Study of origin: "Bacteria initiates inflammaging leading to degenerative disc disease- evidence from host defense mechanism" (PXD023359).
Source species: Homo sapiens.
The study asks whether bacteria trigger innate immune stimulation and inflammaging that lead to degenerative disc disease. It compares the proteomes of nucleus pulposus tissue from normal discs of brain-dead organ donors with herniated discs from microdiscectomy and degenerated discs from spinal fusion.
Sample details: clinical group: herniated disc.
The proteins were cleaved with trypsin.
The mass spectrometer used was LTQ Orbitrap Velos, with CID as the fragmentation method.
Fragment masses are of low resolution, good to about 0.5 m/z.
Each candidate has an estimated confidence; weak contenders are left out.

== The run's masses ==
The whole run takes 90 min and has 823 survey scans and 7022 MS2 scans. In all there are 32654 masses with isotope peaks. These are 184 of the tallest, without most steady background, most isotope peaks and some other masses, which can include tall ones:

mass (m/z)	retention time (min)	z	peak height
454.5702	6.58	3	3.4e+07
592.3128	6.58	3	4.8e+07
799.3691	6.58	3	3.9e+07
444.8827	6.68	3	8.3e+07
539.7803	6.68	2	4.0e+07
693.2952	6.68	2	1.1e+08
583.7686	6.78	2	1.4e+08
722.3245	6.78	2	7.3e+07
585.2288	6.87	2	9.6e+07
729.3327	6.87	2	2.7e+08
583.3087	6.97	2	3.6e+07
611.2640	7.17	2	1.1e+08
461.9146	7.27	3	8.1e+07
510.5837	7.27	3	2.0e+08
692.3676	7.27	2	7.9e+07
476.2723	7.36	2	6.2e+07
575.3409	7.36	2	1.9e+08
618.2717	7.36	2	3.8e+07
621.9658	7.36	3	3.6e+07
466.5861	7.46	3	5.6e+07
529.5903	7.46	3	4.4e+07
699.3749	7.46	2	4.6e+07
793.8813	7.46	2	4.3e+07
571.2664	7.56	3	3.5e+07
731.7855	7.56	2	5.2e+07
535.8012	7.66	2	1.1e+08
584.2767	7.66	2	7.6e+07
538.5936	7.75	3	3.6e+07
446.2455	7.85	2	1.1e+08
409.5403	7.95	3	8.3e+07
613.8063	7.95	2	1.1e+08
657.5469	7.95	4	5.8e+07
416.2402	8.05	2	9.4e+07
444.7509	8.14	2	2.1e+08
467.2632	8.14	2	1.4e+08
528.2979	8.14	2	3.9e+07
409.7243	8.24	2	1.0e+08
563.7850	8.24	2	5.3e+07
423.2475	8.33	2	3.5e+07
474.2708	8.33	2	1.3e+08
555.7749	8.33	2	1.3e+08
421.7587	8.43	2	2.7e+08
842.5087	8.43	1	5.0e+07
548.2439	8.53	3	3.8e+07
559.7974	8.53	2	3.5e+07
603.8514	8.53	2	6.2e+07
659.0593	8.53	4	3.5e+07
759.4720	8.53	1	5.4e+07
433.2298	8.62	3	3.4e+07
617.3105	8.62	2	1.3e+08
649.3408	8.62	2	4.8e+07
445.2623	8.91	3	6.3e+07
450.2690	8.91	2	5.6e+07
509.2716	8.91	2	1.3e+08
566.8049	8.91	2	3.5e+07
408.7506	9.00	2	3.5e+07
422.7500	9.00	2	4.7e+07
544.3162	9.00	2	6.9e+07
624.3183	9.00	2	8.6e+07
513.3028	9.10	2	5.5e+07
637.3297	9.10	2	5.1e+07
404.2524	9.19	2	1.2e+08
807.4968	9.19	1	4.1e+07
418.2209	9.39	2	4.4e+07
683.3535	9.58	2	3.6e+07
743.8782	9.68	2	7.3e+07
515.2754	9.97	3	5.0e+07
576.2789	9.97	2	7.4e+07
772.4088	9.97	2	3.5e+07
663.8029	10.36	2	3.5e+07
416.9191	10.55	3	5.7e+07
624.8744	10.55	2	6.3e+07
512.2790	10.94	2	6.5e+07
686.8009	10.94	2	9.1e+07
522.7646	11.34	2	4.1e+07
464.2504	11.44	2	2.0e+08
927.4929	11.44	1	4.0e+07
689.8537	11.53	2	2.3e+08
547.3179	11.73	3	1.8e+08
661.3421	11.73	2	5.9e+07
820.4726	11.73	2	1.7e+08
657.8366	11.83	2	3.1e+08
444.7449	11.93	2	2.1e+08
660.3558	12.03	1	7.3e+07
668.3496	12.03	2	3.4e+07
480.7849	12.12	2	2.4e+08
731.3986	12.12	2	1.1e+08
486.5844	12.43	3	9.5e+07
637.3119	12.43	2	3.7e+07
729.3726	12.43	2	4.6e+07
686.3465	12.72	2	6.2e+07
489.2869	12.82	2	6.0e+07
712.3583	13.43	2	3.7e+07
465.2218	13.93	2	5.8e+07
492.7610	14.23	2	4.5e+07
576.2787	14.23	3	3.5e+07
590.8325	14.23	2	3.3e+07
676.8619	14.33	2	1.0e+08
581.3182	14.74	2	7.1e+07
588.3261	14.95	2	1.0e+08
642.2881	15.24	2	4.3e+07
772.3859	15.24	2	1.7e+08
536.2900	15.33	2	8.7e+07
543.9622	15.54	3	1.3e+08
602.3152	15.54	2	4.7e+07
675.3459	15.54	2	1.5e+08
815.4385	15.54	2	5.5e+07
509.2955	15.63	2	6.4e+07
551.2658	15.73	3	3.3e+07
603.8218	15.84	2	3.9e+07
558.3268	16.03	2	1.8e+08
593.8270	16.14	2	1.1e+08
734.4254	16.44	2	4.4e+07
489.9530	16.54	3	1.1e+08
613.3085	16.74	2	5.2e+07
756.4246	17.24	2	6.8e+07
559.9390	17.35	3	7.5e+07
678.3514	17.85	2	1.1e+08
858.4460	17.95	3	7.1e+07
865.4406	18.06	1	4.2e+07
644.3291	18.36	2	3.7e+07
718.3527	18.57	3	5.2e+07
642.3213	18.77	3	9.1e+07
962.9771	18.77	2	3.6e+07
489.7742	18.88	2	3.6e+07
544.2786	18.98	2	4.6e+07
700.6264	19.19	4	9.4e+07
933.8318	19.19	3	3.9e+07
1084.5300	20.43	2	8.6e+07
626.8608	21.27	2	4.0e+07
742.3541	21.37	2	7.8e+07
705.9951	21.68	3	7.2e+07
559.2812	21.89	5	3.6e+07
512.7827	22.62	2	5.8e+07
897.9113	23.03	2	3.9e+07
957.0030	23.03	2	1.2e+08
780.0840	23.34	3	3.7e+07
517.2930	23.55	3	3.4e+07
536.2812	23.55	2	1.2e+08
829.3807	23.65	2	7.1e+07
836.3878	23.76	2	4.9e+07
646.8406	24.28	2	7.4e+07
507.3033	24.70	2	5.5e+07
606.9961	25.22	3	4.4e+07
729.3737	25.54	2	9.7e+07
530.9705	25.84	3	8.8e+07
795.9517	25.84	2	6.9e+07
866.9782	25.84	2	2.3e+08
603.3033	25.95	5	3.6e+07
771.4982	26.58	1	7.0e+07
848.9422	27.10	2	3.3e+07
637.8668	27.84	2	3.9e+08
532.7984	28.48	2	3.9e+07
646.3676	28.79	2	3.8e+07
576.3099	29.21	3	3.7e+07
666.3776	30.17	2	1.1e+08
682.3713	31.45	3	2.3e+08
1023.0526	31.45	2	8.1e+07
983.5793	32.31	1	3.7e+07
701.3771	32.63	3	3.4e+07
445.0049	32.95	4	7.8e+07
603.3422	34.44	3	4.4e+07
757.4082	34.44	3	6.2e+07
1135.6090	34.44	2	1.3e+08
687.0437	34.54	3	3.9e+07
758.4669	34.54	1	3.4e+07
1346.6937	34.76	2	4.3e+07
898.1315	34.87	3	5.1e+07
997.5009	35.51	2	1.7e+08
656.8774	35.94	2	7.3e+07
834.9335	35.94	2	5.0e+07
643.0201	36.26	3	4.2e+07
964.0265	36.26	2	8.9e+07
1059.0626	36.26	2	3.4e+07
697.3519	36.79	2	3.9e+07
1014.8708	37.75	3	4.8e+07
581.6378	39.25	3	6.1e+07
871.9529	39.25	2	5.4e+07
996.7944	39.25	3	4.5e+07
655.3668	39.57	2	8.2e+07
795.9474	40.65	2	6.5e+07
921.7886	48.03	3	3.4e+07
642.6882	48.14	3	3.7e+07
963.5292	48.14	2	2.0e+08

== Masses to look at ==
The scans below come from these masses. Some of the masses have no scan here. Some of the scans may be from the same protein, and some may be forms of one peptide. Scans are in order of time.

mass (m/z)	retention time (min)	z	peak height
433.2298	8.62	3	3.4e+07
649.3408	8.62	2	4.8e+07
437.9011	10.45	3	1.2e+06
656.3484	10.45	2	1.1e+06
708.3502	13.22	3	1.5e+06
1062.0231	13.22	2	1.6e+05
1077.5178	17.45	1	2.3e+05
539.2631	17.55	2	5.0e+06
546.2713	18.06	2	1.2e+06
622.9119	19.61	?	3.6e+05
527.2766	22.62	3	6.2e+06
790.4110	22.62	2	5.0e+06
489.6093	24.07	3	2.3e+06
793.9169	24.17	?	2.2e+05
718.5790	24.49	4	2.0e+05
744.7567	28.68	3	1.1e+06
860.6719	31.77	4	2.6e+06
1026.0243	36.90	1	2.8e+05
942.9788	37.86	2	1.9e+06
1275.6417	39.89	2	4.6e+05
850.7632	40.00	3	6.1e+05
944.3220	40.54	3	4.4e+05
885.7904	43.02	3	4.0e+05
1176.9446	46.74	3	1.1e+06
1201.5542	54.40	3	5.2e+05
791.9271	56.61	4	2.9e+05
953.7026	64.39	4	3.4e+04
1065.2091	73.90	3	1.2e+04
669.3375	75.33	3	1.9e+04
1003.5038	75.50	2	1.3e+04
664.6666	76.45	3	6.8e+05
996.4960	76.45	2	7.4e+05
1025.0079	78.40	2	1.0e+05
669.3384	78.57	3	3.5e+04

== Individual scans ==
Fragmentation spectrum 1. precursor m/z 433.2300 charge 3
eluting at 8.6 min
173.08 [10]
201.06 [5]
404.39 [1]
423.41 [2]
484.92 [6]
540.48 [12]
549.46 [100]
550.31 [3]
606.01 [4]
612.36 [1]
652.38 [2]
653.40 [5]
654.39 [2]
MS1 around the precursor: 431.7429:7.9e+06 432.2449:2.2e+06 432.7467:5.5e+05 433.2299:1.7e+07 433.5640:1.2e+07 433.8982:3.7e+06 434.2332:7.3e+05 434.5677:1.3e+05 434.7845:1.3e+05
Suggested sequence: SLEDLQLTHNK
Probability: 0.90
Source protein: Lumican (LUM, P51884)
Peak assignments: 612.36 [y5]; 484.92 [y8^2]; 549.46 [y9^2]; 606.01 [y10^2]; 201.06 [b2]; 540.48 [y9-H2O^2]; 173.08 [a2]

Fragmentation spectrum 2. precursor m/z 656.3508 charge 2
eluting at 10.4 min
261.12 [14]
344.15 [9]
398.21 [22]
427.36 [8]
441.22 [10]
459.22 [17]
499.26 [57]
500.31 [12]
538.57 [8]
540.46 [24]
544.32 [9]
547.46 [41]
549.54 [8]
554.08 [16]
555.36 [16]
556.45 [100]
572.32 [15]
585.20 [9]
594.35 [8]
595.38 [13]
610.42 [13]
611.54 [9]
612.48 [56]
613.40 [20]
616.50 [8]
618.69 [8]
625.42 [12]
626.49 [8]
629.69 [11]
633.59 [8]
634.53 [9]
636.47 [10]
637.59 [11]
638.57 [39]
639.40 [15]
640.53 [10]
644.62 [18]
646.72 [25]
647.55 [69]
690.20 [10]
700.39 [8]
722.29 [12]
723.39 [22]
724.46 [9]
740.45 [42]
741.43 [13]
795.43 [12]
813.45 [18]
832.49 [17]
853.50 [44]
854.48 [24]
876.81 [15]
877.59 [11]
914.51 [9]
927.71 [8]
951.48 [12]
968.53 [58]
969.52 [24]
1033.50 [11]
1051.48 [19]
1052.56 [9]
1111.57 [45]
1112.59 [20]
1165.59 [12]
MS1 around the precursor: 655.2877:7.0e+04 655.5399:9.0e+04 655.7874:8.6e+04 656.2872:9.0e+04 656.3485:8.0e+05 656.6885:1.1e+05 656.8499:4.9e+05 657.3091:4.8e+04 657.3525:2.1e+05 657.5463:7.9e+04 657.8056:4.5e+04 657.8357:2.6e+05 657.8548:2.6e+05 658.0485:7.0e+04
Suggested sequence: SLE[Methyl]DLQLTHNK
Probability: 0.90
Source protein: Lumican (LUM, P51884)
Peak assignments: 261.12 [y2]; 398.21 [y3]; 499.26 [y4]; 612.48 [y5]; 740.45 [y6]; 853.50 [y7]; 427.36 [y7^2]; 968.53 [y8]; 1111.57 [y9]; 556.45 [y9^2]; 344.15 [b3]; 459.22 [b4]; 572.32 [b5]; 700.39 [b6]; 813.45 [b7]; 914.51 [b8]; 1051.48 [b9]; 1165.59 [b10]; 594.35 [y5-H2O]; 723.39 [y6-NH3]; 951.48 [y8-NH3]; 547.46 [y9-H2O^2]; 441.22 [b4-H2O]; 795.43 [b7-H2O]; 1033.50 [b9-H2O]; 544.32 [a5]; 647.55 [prec-H2O^2]; 500.31 [y4 isotope]; 613.40 [y5 isotope]; 724.46 [y6-NH3 isotope]; 741.43 [y6 isotope]; 854.48 [y7 isotope]; 969.52 [y8 isotope]; 1052.56 [b9 isotope]; 1112.59 [y9 isotope]

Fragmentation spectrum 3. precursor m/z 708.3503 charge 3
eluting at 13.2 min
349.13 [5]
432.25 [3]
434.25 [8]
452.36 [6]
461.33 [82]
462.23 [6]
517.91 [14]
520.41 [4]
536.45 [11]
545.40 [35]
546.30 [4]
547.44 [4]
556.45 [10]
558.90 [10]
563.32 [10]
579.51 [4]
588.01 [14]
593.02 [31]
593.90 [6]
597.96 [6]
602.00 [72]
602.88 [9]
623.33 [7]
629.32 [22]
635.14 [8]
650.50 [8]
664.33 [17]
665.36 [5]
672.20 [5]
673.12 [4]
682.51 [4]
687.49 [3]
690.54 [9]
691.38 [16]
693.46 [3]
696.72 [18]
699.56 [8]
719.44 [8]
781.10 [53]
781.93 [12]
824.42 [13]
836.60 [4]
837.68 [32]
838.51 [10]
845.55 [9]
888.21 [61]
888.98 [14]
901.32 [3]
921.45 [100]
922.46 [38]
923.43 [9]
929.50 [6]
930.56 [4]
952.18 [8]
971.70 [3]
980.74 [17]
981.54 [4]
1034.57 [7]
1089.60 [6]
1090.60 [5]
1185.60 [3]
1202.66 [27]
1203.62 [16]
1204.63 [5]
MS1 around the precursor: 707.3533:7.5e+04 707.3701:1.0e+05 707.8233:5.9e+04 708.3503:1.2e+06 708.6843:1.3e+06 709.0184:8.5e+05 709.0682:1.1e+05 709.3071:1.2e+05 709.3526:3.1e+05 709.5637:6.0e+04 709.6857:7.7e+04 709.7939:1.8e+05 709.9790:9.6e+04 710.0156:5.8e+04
Suggested sequence: YGQTIRPIC[Carbamidomethyl]LPC[Carbamidomethyl]TEGTTR
Probability: 0.99
Source protein: Complement factor B (CFB, P00751)
Peak assignments: 434.25 [y4]; 664.33 [y6]; 824.42 [y7]; 921.45 [y8]; 461.33 [y8^2]; 1034.57 [y9]; 517.91 [y9^2]; 597.96 [y10^2]; 837.68 [y14^2]; 558.90 [y14^3]; 888.21 [y15^2]; 952.18 [y16^2]; 635.14 [y16^3]; 980.74 [y17^2]; 349.13 [b3]; 719.44 [b6]; 929.50 [b8]; 1089.60 [b9]; 545.40 [b9^2]; 1202.66 [b10]; 602.00 [b10^2]; 650.50 [b11^2]; 845.55 [b14^2]; 432.25 [b4-H2O]; 536.45 [b9-H2O^2]; 1185.60 [b10-NH3]; 691.38 [a6]; 563.32 [y5 or b5]; 781.10 [y13^2 or b13^2]; 665.36 [y6 isotope]; 922.46 [y8 isotope]; 930.56 [b8 isotope]; 1090.60 [b9 isotope]; 1203.62 [b10 isotope]

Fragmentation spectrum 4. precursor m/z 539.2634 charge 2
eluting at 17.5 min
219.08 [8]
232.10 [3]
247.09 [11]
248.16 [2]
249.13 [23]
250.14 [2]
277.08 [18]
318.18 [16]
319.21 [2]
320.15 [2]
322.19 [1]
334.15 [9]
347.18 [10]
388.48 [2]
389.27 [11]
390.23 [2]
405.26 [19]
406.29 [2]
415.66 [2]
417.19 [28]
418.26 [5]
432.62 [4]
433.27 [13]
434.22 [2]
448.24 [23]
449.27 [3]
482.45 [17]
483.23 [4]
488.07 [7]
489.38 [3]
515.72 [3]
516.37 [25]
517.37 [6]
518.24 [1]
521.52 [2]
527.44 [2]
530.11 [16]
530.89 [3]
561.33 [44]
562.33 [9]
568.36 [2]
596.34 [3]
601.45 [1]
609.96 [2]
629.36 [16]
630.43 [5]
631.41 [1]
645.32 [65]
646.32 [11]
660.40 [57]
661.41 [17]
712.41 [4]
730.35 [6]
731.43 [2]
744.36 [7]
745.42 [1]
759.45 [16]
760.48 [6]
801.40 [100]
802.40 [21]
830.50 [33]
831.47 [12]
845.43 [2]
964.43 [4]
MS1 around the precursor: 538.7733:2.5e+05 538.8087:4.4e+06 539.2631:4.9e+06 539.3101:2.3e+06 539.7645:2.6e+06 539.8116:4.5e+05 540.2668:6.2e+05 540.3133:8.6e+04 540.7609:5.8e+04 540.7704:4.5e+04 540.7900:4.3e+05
Suggested sequence: LYGVYC[Carbamidomethyl]FR
Probability: 0.99
Source protein: Hyaluronan and proteoglycan link protein 1 (HAPLN1, P10915)
Peak assignments: 322.19 [y2]; 645.32 [y4]; 744.36 [y5]; 801.40 [y6]; 964.43 [y7]; 277.08 [b2]; 334.15 [b3]; 433.27 [b4]; 596.34 [b5]; 249.13 [a2]; 405.26 [a4]; 530.11 [prec-H2O^2]; 434.22 [b4 isotope]; 646.32 [y4 isotope]; 745.42 [y5 isotope]; 802.40 [y6 isotope]

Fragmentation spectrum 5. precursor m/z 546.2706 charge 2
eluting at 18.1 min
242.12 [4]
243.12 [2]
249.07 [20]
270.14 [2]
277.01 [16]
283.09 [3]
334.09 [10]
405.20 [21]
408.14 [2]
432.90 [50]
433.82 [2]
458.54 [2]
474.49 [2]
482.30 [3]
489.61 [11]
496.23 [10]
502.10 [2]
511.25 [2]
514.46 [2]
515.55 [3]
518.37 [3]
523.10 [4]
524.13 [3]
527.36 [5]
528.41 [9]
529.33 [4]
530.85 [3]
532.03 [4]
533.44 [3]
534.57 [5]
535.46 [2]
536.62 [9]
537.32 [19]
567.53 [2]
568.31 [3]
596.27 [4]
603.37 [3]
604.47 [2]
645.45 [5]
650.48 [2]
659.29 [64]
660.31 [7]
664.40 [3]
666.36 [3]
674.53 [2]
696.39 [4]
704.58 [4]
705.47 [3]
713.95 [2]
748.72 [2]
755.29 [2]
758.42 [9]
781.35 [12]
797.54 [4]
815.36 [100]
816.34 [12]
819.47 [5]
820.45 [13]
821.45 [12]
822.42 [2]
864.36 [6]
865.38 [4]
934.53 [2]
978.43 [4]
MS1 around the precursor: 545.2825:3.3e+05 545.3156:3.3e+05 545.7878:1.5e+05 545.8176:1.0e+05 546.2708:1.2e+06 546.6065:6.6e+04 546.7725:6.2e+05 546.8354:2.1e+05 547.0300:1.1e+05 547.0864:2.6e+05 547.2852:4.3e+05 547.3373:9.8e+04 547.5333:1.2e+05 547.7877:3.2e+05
Against scan 4, the neutral mass is about 14.01 Da heavier. Shared peaks include scan 4's b2, b3, b4 and b5. Shifted by that mass: scan 4's y4 to 659.29, y5 to 758.42, y6 to 815.36, y7 to 978.43.
Suggested sequence: LYGVYC[Propionamide]FR
Probability: 0.70
Source protein: Hyaluronan and proteoglycan link protein 1 (HAPLN1, P10915), if the peptide is right
Peak assignments: 496.23 [y3]; 659.29 [y4]; 758.42 [y5]; 815.36 [y6]; 978.43 [y7]; 489.61 [y7^2]; 277.01 [b2]; 334.09 [b3]; 432.90 [b4]; 596.27 [b5]; 249.07 [a2]; 405.20 [a4]; 537.32 [prec-H2O^2]; 433.82 [b4 isotope]; 660.31 [y4 isotope]; 816.34 [y6 isotope]

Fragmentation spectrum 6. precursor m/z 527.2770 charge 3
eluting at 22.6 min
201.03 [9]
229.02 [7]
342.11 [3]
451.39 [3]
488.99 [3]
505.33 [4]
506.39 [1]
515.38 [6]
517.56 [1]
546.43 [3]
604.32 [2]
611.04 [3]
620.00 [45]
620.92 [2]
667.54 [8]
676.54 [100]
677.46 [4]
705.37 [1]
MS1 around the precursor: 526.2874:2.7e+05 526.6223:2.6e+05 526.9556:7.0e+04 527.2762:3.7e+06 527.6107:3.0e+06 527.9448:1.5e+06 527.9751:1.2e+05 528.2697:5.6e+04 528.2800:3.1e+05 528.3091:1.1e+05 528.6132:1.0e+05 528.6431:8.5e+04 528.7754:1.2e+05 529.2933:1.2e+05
Suggested sequence: NNLFTDVAC[Carbamidomethyl]GRGKK
Probability: 0.90
Source protein: Mitogen-activated protein kinase-binding protein 1 (MAPKBP1, O60336)
Peak assignments: 546.43 [y10^2]; 620.00 [y11^2]; 676.54 [y12^2]; 451.39 [y12^3]; 229.02 [b2]; 342.11 [b3]; 667.54 [y12-H2O^2]; 201.03 [a2]

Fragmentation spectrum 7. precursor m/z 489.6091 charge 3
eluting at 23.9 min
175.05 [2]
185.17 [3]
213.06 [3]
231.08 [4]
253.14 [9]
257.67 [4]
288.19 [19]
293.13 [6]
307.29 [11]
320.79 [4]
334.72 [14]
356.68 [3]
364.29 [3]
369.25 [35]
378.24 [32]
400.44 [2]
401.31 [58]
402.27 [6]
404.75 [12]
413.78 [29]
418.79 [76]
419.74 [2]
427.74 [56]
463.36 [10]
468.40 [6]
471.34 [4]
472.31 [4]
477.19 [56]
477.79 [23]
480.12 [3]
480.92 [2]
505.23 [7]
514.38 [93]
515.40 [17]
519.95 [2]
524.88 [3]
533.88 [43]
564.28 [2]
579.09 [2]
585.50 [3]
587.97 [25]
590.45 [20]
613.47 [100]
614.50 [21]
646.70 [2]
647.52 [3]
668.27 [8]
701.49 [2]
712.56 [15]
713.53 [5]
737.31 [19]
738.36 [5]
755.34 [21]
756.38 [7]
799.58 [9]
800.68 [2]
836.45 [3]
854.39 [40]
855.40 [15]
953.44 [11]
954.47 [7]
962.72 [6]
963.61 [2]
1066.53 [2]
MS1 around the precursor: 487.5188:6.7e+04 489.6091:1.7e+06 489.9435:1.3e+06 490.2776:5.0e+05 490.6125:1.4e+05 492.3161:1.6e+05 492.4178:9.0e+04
Suggested sequence: RDLEIEVVLFHP
Probability: 0.80
Source protein: Complement factor B (CFB, P00751), if the peptide is right
Peak assignments: 253.14 [y2]; 953.44 [y8]; 477.19 [y8^2]; 514.38 [b4]; 515.40 [b4 isotope]

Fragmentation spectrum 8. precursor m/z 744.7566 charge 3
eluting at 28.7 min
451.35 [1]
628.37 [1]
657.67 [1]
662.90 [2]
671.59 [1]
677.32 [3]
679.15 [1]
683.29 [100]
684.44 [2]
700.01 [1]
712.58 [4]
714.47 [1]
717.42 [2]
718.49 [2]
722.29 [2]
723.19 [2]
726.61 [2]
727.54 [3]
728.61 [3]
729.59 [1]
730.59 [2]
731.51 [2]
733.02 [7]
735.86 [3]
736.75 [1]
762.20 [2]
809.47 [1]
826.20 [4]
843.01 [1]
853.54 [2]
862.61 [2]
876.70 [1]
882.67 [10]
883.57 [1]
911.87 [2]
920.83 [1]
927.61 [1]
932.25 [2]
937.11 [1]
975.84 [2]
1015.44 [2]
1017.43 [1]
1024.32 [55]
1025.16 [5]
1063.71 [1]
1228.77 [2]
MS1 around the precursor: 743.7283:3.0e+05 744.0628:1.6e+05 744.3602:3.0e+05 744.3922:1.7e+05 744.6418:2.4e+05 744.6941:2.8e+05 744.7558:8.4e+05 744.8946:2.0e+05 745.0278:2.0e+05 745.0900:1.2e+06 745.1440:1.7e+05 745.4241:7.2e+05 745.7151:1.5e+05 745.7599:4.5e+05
Suggested sequence: GQPSVLQVVNLPIVERPVC[Carbamidomethyl]K
Probability: 0.90
Source protein: Prothrombin (F2, P00734)
Peak assignments: 662.90 [y11^2]; 712.58 [y12^2]; 762.20 [y13^2]; 826.20 [y14^2]; 882.67 [y15^2]; 932.25 [y16^2]; 1024.32 [y18^2]; 683.29 [y18^3]

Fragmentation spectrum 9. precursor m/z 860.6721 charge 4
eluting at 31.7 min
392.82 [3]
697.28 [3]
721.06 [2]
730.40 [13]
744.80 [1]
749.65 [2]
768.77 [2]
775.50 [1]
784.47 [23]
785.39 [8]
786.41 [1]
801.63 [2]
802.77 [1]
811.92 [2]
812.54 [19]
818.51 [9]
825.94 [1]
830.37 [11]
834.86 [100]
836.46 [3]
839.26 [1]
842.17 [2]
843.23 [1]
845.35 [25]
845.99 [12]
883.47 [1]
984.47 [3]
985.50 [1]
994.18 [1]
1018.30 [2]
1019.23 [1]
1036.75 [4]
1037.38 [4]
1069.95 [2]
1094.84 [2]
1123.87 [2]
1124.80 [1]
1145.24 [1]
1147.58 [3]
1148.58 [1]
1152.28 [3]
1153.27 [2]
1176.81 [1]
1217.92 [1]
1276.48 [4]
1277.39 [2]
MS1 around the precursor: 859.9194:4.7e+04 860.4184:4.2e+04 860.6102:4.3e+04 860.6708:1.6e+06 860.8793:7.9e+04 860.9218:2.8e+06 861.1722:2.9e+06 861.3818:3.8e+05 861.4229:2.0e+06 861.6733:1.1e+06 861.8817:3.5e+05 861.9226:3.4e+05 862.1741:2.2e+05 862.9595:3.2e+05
Suggested sequence: not identified

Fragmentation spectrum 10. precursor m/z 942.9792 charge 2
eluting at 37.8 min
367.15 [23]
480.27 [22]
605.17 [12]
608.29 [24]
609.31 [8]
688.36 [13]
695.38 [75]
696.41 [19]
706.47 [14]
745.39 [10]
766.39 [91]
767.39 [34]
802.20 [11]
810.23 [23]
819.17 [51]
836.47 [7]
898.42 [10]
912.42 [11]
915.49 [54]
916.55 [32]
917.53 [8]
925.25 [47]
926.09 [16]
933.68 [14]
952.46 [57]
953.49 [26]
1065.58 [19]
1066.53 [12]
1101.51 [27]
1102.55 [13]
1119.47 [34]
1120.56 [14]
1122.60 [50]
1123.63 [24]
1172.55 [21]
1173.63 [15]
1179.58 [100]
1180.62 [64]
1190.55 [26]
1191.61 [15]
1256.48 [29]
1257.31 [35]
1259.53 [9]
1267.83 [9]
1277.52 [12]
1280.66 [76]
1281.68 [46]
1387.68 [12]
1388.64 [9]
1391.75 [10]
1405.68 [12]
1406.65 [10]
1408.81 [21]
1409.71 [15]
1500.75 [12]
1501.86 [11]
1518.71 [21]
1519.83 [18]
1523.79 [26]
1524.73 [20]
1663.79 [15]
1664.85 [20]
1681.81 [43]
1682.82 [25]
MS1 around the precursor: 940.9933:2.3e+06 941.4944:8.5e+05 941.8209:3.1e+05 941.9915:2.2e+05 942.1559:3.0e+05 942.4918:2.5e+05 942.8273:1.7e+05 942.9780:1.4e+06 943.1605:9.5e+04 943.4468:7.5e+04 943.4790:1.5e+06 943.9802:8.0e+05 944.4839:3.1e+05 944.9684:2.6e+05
Suggested sequence: not identified

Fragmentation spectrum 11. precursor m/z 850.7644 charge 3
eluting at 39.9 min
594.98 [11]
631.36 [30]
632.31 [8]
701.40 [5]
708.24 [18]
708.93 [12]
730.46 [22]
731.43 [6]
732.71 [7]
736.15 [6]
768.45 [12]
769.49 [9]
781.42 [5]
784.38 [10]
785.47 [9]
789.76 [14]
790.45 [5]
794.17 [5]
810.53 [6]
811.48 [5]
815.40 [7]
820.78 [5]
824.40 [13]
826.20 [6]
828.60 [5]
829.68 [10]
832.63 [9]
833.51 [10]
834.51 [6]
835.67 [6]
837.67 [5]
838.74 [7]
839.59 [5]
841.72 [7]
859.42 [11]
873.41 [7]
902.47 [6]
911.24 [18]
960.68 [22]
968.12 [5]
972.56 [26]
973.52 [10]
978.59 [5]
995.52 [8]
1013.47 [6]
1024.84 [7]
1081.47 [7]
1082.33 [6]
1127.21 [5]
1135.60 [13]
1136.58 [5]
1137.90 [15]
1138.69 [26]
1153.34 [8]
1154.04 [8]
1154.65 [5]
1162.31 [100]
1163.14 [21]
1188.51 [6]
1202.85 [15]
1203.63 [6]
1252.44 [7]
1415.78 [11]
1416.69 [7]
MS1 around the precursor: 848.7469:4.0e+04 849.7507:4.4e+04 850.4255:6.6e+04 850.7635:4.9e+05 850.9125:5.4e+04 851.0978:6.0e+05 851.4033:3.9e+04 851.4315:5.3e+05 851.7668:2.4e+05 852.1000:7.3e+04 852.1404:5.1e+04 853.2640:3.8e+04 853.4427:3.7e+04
Suggested sequence: NIPTVNENLE[Methyl]NYYLEVNQLEK
Probability: 0.90
Source protein: Lumican (LUM, P51884)
Peak assignments: 631.36 [y5]; 730.46 [y6]; 859.42 [y7]; 972.56 [y8]; 1135.60 [y9]; 1013.47 [y16^2]; 1162.31 [y19^2]; 768.45 [b7]; 995.52 [b9]; 1138.69 [b10]; 1415.78 [b12]; 708.24 [b12^2]; 789.76 [b13^2]; 911.24 [b15^2]; 960.68 [b16^2]; 1202.85 [b20^2]; 978.59 [b9-NH3]; 632.31 [y5 isotope]; 731.43 [y6 isotope]; 973.52 [y8 isotope]; 1136.58 [y9 isotope]; 1416.69 [b12 isotope]

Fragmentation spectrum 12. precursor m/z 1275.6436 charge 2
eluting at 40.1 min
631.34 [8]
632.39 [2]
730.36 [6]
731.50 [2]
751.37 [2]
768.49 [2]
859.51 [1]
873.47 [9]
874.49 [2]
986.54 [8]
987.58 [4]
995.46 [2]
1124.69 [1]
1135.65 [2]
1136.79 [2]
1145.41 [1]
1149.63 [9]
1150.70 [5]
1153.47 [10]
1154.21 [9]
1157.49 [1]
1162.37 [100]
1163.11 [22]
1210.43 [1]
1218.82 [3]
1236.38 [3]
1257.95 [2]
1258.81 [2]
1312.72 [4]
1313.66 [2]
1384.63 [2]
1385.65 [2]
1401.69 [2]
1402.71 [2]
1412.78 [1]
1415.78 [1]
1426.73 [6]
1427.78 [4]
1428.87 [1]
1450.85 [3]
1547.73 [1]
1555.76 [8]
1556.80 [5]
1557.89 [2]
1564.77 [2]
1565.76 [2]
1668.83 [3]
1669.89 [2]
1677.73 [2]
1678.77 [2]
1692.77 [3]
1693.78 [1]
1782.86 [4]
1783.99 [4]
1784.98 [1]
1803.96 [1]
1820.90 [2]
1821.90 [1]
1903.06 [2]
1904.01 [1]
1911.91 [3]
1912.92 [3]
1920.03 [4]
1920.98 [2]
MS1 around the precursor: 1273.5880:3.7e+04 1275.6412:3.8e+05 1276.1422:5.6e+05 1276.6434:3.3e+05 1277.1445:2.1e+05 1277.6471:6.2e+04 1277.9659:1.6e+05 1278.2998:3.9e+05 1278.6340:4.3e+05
The same neutral mass as scan 11, at another charge and at about the same time. A modification may sit on another residue here, which would move the fragments between the two sites. Shared peaks include that scan's y5, y6 and y19^2.
Suggested sequence: NIPTVNENLENYYLE[Methyl]VNQLEK
Probability: 0.90
Source protein: Lumican (LUM, P51884)
Peak assignments: 631.34 [y5]; 730.36 [y6]; 873.47 [y7]; 986.54 [y8]; 1149.63 [y9]; 1312.72 [y10]; 1426.73 [y11]; 1555.76 [y12]; 1668.83 [y13]; 1782.86 [y14]; 1911.91 [y15]; 1162.37 [y19^2]; 1218.82 [y20^2]; 1401.69 [b12]; 1564.77 [b13]; 1677.73 [b14]; 1820.90 [b15]; 1920.03 [b16]; 751.37 [b7-NH3]; 1384.63 [b12-NH3]; 1153.47 [y19-H2O^2 or y19-NH3^2]; 632.39 [y5 isotope]; 731.50 [y6 isotope]; 874.49 [y7 isotope]; 987.58 [y8 isotope]; 1150.70 [y9 isotope]; 1313.66 [y10 isotope]; 1385.65 [b12-NH3 isotope]; 1402.71 [b12 isotope]; 1427.78 [y11 isotope]; 1556.80 [y12 isotope]; 1565.76 [b13 isotope]; 1669.89 [y13 isotope]; 1678.77 [b14 isotope]; 1783.99 [y14 isotope]; 1821.90 [b15 isotope]; 1912.92 [y15 isotope]; 1920.98 [b16 isotope]

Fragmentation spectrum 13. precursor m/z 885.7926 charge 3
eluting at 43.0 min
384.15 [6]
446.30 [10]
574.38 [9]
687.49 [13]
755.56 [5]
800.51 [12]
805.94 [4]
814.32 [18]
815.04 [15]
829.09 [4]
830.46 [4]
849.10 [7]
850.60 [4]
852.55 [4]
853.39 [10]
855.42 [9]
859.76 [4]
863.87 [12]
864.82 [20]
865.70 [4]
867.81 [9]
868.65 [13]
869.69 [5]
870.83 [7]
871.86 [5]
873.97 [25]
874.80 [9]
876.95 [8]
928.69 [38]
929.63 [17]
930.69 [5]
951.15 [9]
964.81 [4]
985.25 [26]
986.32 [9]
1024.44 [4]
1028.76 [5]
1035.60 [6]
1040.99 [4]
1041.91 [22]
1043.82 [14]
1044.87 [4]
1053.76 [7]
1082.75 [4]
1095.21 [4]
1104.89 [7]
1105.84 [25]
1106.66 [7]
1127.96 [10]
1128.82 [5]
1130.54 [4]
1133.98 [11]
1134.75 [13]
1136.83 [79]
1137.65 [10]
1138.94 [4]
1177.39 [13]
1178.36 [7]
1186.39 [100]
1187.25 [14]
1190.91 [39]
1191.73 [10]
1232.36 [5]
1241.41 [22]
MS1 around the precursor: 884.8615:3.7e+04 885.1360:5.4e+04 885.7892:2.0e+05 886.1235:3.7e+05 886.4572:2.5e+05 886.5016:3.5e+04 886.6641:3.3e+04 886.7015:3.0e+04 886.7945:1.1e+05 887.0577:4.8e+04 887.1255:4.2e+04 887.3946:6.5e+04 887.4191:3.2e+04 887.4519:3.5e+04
Suggested sequence: [Carbamidomethyl]-NLVWNAGALHYSDEVEIIQGLTR
Probability: 0.60
Source protein: Collagen alpha-1(VI) chain (COL6A1, P12109), if the peptide is right
Peak assignments: 446.30 [y4]; 574.38 [y5]; 687.49 [y6]; 800.51 [y7]; 929.63 [y8]; 1028.76 [y9]; 830.46 [y14^2]; 951.15 [y17^2]; 1043.82 [y19^2]; 1136.83 [y20^2]; 1186.39 [y21^2]; 384.15 [b3]; 755.56 [b6]; 814.32 [b14^2]; 863.87 [b15^2]; 928.69 [b16^2]; 985.25 [b17^2]; 1041.91 [b18^2]; 1105.84 [b19^2]; 1133.98 [b20^2]; 1190.91 [b21^2]; 1241.41 [b22^2]; 1177.39 [y21-H2O^2]; 930.69 [y8 isotope]

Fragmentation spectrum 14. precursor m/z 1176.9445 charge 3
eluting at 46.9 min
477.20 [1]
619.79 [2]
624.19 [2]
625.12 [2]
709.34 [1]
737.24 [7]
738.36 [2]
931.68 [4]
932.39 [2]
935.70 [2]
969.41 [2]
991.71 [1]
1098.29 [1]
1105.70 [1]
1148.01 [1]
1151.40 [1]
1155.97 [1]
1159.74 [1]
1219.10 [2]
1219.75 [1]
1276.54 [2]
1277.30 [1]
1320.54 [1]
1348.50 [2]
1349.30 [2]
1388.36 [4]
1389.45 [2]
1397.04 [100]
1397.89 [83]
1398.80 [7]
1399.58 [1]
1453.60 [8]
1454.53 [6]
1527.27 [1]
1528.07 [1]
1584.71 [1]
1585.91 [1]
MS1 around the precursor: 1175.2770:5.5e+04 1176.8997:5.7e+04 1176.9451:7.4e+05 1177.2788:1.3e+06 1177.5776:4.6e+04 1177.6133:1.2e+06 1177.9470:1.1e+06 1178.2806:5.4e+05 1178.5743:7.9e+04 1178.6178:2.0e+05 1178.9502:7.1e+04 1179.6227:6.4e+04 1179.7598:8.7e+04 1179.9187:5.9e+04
Suggested sequence: DVFDFIPGSDQLNVISC[Propionamide]QGLAPSQGRPGLSLVK
Probability: 0.35
Source protein: Collagen alpha-1(VI) chain (COL6A1, P12109), if the peptide is right
Peak assignments: 1276.54 [y24^2]; 1348.50 [y26^2]; 1397.04 [y27^2]; 931.68 [y27^3]; 1453.60 [y28^2]; 624.19 [b5]; 737.24 [b6]; 738.36 [b6 isotope]

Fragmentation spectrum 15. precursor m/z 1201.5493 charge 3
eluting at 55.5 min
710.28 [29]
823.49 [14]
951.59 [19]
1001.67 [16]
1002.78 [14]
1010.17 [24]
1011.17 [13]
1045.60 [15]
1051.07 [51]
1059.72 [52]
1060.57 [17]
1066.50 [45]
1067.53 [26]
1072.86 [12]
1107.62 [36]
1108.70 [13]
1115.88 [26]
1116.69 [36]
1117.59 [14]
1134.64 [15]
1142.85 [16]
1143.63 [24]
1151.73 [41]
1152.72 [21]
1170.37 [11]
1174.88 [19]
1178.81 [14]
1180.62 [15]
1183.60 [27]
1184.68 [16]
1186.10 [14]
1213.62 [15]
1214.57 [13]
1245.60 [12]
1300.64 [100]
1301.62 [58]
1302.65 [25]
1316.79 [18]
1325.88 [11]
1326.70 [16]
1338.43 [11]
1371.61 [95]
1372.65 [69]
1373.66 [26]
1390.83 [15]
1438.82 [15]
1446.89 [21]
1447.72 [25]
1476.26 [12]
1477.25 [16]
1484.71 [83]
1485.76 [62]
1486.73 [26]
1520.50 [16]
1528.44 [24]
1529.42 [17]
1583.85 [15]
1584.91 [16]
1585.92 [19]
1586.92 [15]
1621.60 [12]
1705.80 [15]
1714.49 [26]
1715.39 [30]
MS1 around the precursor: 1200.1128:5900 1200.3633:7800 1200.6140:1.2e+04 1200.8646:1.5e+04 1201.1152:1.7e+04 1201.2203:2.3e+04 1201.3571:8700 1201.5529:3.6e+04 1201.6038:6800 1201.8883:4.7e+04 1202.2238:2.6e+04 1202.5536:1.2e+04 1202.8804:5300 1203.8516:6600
Suggested sequence: YNLNFHEAQQ[Deamidated]AC[Carbamidomethyl]LDQDAVIASFDQLYDAWR
Probability: 0.35
Alternatives: YNLNFHEAQQAC[Carbamidomethyl]LDQ[Deamidated]DAVIASFDQLYDAWR, probability 0.20; YNLNFHEAQQAC[Carbamidomethyl]LDQDAVIASFDQLYDAWR with an M+1 precursor, probability 0.15; YNLNFHEAQ[Deamidated]QAC[Carbamidomethyl]LDQDAVIASFDQLYDAWR, probability 0.10
Source protein: Hyaluronan and proteoglycan link protein 1 (HAPLN1, P10915), if the peptide is right
Peak assignments for the leading candidate: 710.28 [y5]; 823.49 [y6]; 951.59 [y7]; 1066.50 [y8]; 1213.62 [y9]; 1300.64 [y10]; 1371.61 [y11]; 1484.71 [y12]; 1583.85 [y13]; 1476.26 [y25^2]; 1059.72 [b18^2]; 1116.69 [b19^2]; 1151.73 [b20^2]; 1326.70 [b23^2]; 1390.83 [b24^2]; 1134.64 [y19-H2O^2]; 1051.07 [b18-H2O^2]; 1107.62 [b19-H2O^2]; 1705.80 [b14 or b29-H2O^2]; 1067.53 [y8 isotope]; 1214.57 [y9 isotope]; 1301.62 [y10 isotope]; 1372.65 [y11 isotope]; 1485.76 [y12 isotope]; 1584.91 [y13 isotope]

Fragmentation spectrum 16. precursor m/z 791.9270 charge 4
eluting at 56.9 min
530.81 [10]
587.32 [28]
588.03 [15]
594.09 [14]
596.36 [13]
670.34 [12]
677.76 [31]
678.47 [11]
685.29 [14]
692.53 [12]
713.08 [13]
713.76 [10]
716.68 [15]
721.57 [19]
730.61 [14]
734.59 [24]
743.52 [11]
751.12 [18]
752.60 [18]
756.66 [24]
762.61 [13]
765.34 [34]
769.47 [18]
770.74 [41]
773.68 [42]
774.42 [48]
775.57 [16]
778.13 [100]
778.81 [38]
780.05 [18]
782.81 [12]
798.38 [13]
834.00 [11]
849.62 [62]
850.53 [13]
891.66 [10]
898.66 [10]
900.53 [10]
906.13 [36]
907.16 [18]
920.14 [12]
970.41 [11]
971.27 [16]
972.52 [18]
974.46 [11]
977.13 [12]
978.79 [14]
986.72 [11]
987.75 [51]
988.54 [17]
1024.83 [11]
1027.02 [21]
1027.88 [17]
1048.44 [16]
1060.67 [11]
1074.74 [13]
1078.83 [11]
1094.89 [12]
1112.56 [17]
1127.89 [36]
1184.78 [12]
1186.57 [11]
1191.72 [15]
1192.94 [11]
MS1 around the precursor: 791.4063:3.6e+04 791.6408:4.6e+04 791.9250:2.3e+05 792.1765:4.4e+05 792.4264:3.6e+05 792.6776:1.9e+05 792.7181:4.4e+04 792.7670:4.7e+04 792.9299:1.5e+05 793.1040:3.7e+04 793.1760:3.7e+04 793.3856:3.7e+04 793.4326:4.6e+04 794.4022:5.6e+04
Suggested sequence: LPSGLPVSLLTLYLDN[Deamidated]NKISNIPDEYFK
Probability: 0.50
Alternatives: LPSGLPVSLLTLYLDNN[Deamidated]KISNIPDEYFK, probability 0.35
The site of the modification is ambiguous.
Source protein: Lumican (LUM, P51884)
Peak assignments for the leading candidate: 798.38 [y6]; 1112.56 [y9]; 906.13 [y15^2]; 987.75 [y16^2]; 1094.89 [y18^2]; 1191.72 [b12]; 1027.02 [b19^2]; 1127.89 [b21^2]; 1060.67 [b11-H2O]; 734.59 [b14^2 or y12^2]; 849.62 [y14^2 or b16^2]

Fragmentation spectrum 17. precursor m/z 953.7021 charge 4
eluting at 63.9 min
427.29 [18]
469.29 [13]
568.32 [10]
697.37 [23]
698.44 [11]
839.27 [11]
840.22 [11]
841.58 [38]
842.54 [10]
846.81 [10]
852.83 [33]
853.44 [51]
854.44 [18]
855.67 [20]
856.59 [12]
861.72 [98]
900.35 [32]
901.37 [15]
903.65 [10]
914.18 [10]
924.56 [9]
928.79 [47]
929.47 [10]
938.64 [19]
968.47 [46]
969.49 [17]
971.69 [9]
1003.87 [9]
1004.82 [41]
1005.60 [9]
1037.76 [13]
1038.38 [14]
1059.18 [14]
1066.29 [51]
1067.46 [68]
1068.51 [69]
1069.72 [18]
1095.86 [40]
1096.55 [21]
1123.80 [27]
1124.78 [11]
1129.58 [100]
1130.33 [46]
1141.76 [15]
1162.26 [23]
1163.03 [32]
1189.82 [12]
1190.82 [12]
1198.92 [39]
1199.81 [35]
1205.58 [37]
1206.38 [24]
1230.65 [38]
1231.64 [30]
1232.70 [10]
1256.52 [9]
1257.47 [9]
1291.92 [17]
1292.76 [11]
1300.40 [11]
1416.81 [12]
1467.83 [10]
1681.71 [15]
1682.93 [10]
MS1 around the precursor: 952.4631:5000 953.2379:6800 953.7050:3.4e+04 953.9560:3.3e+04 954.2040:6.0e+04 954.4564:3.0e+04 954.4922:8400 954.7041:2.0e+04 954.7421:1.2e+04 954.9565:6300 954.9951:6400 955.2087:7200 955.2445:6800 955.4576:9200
Suggested sequence: TPEVTC[Propionamide]VVVDVSHEDPEVQFNWYVDGVEVHNAK
Probability: 0.80
Source protein: Immunoglobulin heavy constant gamma 2 (IGHG2, P01859), if the peptide is right
Peak assignments: 469.29 [y4]; 568.32 [y5]; 697.37 [y6]; 853.44 [y8]; 968.47 [y9]; 1067.46 [y10]; 1230.65 [y11]; 1416.81 [y12]; 903.65 [y15^2]; 1066.29 [y18^2]; 1123.80 [y19^2]; 1256.52 [y21^2]; 1300.40 [y22^2]; 938.64 [y24^3]; 971.69 [y25^3]; 1004.82 [y26^3]; 1037.76 [y27^3]; 1095.86 [y28^3]; 1129.58 [y29^3]; 1162.26 [y30^3]; 1205.58 [y31^3]; 1681.71 [b15]; 841.58 [b15^2]; 1003.87 [b18^2]; 1141.76 [b20^2]; 1096.55 [b10-H2O]; 1059.18 [b19-H2O^2]; 427.29 [b4 or y8^2]; 900.35 [b8 or y23^3]; 1198.92 [b21^2 or b31^3]; 698.44 [y6 isotope]; 854.44 [y8 isotope]; 969.49 [y9 isotope]; 1231.64 [y11 isotope]

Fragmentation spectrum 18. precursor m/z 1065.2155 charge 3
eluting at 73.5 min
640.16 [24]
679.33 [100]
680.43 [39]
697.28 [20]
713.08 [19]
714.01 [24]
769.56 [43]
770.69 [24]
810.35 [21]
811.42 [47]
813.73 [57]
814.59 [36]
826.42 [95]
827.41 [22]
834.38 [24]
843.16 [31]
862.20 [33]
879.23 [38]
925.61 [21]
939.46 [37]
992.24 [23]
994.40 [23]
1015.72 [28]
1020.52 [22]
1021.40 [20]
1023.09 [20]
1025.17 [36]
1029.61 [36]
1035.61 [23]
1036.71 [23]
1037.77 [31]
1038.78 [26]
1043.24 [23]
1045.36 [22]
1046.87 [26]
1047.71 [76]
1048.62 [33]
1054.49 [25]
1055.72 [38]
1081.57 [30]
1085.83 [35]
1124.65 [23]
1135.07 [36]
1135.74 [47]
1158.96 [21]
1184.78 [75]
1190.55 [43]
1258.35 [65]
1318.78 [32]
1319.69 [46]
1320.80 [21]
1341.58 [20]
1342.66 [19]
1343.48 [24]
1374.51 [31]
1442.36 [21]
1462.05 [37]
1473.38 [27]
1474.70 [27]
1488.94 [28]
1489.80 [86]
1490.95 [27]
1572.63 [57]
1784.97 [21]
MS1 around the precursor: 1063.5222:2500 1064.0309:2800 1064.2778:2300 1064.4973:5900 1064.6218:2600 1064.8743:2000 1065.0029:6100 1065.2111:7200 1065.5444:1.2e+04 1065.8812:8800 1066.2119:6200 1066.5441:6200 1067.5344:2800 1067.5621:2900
Suggested sequence: C[Carbamidomethyl]EVIE[Methyl]GLEDDTVVVALDLQGVVFPYFPR
Probability: 0.10
Alternatives: C[Carbamidomethyl]E[Methyl]VIEGLEDDTVVVALDLQGVVFPYFPR, probability 0.10; C[Carbamidomethyl]EVIEGLEDD[Methyl]TVVVALDLQGVVFPYFPR, probability 0.10; C[Carbamidomethyl]EVIEGLE[Methyl]DDTVVVALDLQGVVFPYFPR, probability 0.05
The site of the modification is ambiguous.
Source protein: Hyaluronan and proteoglycan link protein 1 (HAPLN1, P10915), if the peptide is right
Peak assignments for the leading candidate: 679.33 [y5]; 826.42 [y6]; 925.61 [y7]; 1081.57 [y9]; 811.42 [y14^2]; 1190.55 [y21^2]; 1374.51 [b12]; 1572.63 [b14]; 879.23 [b16^2]; 1085.83 [b20^2]; 1135.07 [b21^2]; 1184.78 [b22^2]; 1258.35 [b23^2]; 1462.05 [b26^2]; 680.43 [y5 isotope]; 827.41 [y6 isotope]

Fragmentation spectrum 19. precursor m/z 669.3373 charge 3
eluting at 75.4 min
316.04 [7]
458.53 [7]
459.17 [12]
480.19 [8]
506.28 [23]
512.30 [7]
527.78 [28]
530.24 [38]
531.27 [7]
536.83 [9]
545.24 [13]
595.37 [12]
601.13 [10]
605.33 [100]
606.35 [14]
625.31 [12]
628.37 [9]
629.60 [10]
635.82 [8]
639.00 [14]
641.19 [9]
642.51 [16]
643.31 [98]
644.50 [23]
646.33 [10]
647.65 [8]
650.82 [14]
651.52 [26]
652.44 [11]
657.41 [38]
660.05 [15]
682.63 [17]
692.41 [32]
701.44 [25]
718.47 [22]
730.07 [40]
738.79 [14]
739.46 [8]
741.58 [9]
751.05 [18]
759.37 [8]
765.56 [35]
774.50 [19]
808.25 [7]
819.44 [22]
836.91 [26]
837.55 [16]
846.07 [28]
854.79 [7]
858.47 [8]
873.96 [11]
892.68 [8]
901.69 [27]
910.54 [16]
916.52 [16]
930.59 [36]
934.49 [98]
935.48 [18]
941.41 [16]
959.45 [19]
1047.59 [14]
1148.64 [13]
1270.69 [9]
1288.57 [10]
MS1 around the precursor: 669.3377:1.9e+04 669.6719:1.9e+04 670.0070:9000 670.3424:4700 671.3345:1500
Suggested sequence: DAEE[Methyl]AISQTIDTIVDMIK
Probability: 0.75
Alternatives: DAE[Methyl]EAISQTIDTIVDMIK, probability 0.10
The site of the modification is ambiguous.
Source protein: Collagen alpha-1(VI) chain (COL6A1, P12109)
Peak assignments for the leading candidate: 506.28 [y4]; 605.33 [y5]; 718.47 [y6]; 819.44 [y7]; 934.49 [y8]; 1047.59 [y9]; 1148.64 [y10]; 639.00 [y11^2]; 682.63 [y12^2]; 738.79 [y13^2]; 774.50 [y14^2]; 846.07 [y15^2]; 910.54 [y16^2]; 316.04 [b3]; 459.17 [b4]; 530.24 [b5]; 643.31 [b6]; 858.47 [b8]; 959.45 [b9]; 480.19 [b9^2]; 536.83 [b10^2]; 1288.57 [b12]; 751.05 [b14^2]; 808.25 [b15^2]; 873.96 [b16^2]; 930.59 [b17^2]; 916.52 [y8-H2O]; 730.07 [y13-H2O^2]; 765.56 [y14-H2O^2]; 512.30 [b5-H2O]; 625.31 [b6-H2O]; 941.41 [b9-H2O]; 527.78 [b10-H2O^2]; 635.82 [b12-H2O^2]; 692.41 [b13-H2O^2]; 701.44 [b13^2 or y6-NH3]; 531.27 [b5 isotope]; 606.35 [y5 isotope]; 644.50 [b6 isotope]; 935.48 [y8 isotope]

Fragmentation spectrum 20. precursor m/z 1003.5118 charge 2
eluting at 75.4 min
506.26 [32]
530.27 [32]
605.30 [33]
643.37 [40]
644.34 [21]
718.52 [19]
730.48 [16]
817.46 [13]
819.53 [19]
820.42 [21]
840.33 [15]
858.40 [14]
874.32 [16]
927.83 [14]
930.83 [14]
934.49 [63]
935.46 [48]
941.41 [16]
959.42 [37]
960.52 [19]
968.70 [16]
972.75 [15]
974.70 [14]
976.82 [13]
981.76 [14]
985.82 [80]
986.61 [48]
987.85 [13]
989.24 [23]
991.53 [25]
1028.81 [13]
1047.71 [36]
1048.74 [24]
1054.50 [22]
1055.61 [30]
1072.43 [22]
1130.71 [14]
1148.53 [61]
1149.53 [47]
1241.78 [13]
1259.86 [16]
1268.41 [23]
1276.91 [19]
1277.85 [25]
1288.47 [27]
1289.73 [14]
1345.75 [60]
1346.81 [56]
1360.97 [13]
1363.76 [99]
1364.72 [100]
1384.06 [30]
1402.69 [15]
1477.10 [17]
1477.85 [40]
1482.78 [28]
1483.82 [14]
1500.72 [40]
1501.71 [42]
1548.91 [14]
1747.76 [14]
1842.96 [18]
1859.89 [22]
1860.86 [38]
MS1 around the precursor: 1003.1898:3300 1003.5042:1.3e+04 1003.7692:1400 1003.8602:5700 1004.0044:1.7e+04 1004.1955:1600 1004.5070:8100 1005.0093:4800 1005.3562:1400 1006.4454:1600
Suggested sequence: no confident match

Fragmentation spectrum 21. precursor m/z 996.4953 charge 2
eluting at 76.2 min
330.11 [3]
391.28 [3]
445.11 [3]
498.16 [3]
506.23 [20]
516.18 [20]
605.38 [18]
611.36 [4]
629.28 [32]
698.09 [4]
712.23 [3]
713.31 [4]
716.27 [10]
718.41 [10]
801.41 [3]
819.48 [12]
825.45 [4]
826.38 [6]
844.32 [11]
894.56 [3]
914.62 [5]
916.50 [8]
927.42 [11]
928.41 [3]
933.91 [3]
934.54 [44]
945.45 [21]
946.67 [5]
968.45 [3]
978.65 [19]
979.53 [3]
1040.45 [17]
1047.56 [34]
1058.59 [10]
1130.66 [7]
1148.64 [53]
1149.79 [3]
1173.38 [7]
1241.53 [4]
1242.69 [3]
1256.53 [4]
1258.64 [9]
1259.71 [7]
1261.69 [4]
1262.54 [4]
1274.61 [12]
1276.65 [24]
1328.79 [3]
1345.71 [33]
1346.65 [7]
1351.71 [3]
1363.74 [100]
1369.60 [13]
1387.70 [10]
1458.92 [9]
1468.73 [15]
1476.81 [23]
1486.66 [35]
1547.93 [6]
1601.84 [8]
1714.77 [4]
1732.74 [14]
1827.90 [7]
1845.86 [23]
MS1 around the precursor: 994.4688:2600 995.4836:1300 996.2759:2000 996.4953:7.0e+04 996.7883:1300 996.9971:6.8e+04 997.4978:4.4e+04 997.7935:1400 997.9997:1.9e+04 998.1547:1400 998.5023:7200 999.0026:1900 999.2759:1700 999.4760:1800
Suggested sequence: DAEEAISQTIDTIVDMIK
Probability: 0.99
Source protein: Collagen alpha-1(VI) chain (COL6A1, P12109)
Peak assignments: 391.28 [y3]; 506.23 [y4]; 605.38 [y5]; 718.41 [y6]; 819.48 [y7]; 934.54 [y8]; 1047.56 [y9]; 1148.64 [y10]; 1276.65 [y11]; 1363.74 [y12]; 1476.81 [y13]; 1547.93 [y14]; 445.11 [b4]; 516.18 [b5]; 629.28 [b6]; 716.27 [b7]; 844.32 [b8]; 945.45 [b9]; 1058.59 [b10]; 1274.61 [b12]; 1387.70 [b13]; 1486.66 [b14]; 1601.84 [b15]; 1732.74 [b16]; 1845.86 [b17]; 801.41 [y7-H2O]; 916.50 [y8-H2O]; 1130.66 [y10-H2O]; 1258.64 [y11-H2O]; 1345.71 [y12-H2O]; 894.56 [y16-H2O^2]; 498.16 [b5-H2O]; 611.36 [b6-H2O]; 826.38 [b8-H2O]; 927.42 [b9-H2O]; 1040.45 [b10-H2O]; 1256.53 [b12-H2O]; 1369.60 [b13-H2O]; 1468.73 [b14-H2O]; 1714.77 [b16-H2O]; 1827.90 [b17-H2O]; 1149.79 [y10 isotope]

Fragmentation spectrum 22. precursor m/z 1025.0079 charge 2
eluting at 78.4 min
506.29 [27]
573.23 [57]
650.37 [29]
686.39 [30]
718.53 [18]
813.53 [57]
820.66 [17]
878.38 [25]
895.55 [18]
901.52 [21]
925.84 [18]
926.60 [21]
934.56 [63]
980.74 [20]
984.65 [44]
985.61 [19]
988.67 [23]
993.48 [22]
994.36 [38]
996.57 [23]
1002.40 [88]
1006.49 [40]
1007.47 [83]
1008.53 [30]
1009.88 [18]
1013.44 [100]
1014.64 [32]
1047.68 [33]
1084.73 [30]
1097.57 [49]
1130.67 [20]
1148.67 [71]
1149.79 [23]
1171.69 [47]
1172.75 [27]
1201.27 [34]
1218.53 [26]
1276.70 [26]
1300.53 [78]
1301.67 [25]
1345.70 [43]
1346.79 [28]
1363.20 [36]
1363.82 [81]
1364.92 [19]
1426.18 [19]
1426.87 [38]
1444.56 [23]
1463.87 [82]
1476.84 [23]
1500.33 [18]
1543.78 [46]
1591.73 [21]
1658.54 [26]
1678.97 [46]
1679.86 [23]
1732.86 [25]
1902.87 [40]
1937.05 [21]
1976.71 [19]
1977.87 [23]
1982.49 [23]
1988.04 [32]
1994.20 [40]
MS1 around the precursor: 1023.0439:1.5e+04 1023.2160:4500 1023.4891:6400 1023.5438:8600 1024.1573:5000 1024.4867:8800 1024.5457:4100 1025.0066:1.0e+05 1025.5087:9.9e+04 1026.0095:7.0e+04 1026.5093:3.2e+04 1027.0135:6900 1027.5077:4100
Against scan 21, the neutral mass is about 57.03 Da heavier. The peaks in common include that scan's y4, y6, y8, y9, y10, y11, y12 and y13. Shifted by that mass: that scan's b5 to 573.23, b6 to 686.39, b8 to 901.52, b9 to 1002.40, b13 to 1444.56.
Suggested sequence: [Carbamidomethyl]-DAEEAISQTIDTIVDMIK
Probability: 0.70
Source protein: Collagen alpha-1(VI) chain (COL6A1, P12109), if the peptide is right
Peak assignments: 506.29 [y4]; 718.53 [y6]; 934.56 [y8]; 1047.68 [y9]; 1148.67 [y10]; 1276.70 [y11]; 1363.82 [y12]; 1476.84 [y13]; 573.23 [b5]; 686.39 [b6]; 901.52 [b8]; 1002.40 [b9]; 1444.56 [b13]; 1543.78 [b14]; 1902.87 [b17]; 1130.67 [y10-H2O]; 1097.57 [b10-H2O]; 1149.79 [y10 isotope]; 1364.92 [y12 isotope]

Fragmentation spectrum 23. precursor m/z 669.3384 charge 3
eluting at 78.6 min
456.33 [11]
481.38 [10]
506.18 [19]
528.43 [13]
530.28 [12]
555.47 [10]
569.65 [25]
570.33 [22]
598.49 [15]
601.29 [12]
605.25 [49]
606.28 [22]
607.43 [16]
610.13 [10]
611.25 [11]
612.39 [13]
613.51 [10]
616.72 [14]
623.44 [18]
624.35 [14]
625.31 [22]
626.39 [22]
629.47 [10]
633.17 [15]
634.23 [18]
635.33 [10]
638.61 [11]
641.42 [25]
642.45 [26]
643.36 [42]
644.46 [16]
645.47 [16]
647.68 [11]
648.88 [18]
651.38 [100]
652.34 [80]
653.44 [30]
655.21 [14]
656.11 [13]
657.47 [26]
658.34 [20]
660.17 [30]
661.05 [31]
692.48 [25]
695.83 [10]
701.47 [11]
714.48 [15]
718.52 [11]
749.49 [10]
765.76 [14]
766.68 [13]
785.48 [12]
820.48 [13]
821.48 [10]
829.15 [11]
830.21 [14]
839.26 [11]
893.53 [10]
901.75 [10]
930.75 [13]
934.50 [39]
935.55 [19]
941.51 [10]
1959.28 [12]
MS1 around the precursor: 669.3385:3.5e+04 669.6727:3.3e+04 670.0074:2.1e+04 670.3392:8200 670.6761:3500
Suggested sequence: no confident match

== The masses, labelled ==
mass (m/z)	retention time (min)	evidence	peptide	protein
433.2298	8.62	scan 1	SLEDLQLTHNK	LUM
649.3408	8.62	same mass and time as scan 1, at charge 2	SLEDLQLTHNK	LUM
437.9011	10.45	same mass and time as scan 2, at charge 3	SLE[Methyl]DLQLTHNK	LUM
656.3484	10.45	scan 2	SLE[Methyl]DLQLTHNK	LUM
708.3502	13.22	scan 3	YGQTIRPIC[Carbamidomethyl]LPC[Carbamidomethyl]TEGTTR	CFB
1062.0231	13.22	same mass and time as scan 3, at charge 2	YGQTIRPIC[Carbamidomethyl]LPC[Carbamidomethyl]TEGTTR	CFB
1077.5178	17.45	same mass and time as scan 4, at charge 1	LYGVYC[Carbamidomethyl]FR	HAPLN1
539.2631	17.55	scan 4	LYGVYC[Carbamidomethyl]FR	HAPLN1
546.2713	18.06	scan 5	LYGVYC[Propionamide]FR (uncertain)	HAPLN1, if the peptide is right
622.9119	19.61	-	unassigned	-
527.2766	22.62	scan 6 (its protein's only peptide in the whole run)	NNLFTDVAC[Carbamidomethyl]GRGKK	MAPKBP1 (rests on one peptide)
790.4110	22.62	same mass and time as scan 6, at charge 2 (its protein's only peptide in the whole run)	NNLFTDVAC[Carbamidomethyl]GRGKK	MAPKBP1 (rests on one peptide)
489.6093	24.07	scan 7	RDLEIEVVLFHP (uncertain)	CFB, if the peptide is right
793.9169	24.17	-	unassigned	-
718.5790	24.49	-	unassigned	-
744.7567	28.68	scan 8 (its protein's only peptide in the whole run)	GQPSVLQVVNLPIVERPVC[Carbamidomethyl]K	F2 (rests on one peptide)
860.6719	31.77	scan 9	unassigned	-
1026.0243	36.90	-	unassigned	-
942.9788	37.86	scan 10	unassigned	-
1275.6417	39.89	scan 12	NIPTVNENLENYYLE[Methyl]VNQLEK	LUM
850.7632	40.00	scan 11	NIPTVNENLE[Methyl]NYYLEVNQLEK	LUM
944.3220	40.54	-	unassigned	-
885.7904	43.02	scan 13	[Carbamidomethyl]-NLVWNAGALHYSDEVEIIQGLTR (uncertain)	COL6A1, if the peptide is right
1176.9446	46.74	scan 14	DVFDFIPGSDQLNVISC[Propionamide]QGLAPSQGRPGLSLVK (only a guess)	COL6A1, if the peptide is right
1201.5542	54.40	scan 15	YNLNFHEAQQ[Deamidated]AC[Carbamidomethyl]LDQDAVIASFDQLYDAWR (only a guess)	HAPLN1, if the peptide is right
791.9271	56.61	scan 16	LPSGLPVSLLTLYLDN[Deamidated]NKISNIPDEYFK (site uncertain)	LUM
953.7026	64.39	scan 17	TPEVTC[Propionamide]VVVDVSHEDPEVQFNWYVDGVEVHNAK (uncertain)	IGHG2, if the peptide is right
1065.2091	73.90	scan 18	C[Carbamidomethyl]EVIE[Methyl]GLEDDTVVVALDLQGVVFPYFPR (only a guess)	HAPLN1, if the peptide is right
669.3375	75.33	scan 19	DAEE[Methyl]AISQTIDTIVDMIK (site uncertain)	COL6A1
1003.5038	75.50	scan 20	unassigned	-
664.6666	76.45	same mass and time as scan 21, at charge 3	DAEEAISQTIDTIVDMIK	COL6A1
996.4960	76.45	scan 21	DAEEAISQTIDTIVDMIK	COL6A1
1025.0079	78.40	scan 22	[Carbamidomethyl]-DAEEAISQTIDTIVDMIK (uncertain)	COL6A1, if the peptide is right
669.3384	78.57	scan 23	unassigned	-

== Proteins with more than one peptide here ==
- Scans 1, 2, 11, 12 and 16: 3 peptides of Lumican (LUM, P51884). These scans cover residues 138-148, 199-226 and 268-288 of its 338 residues.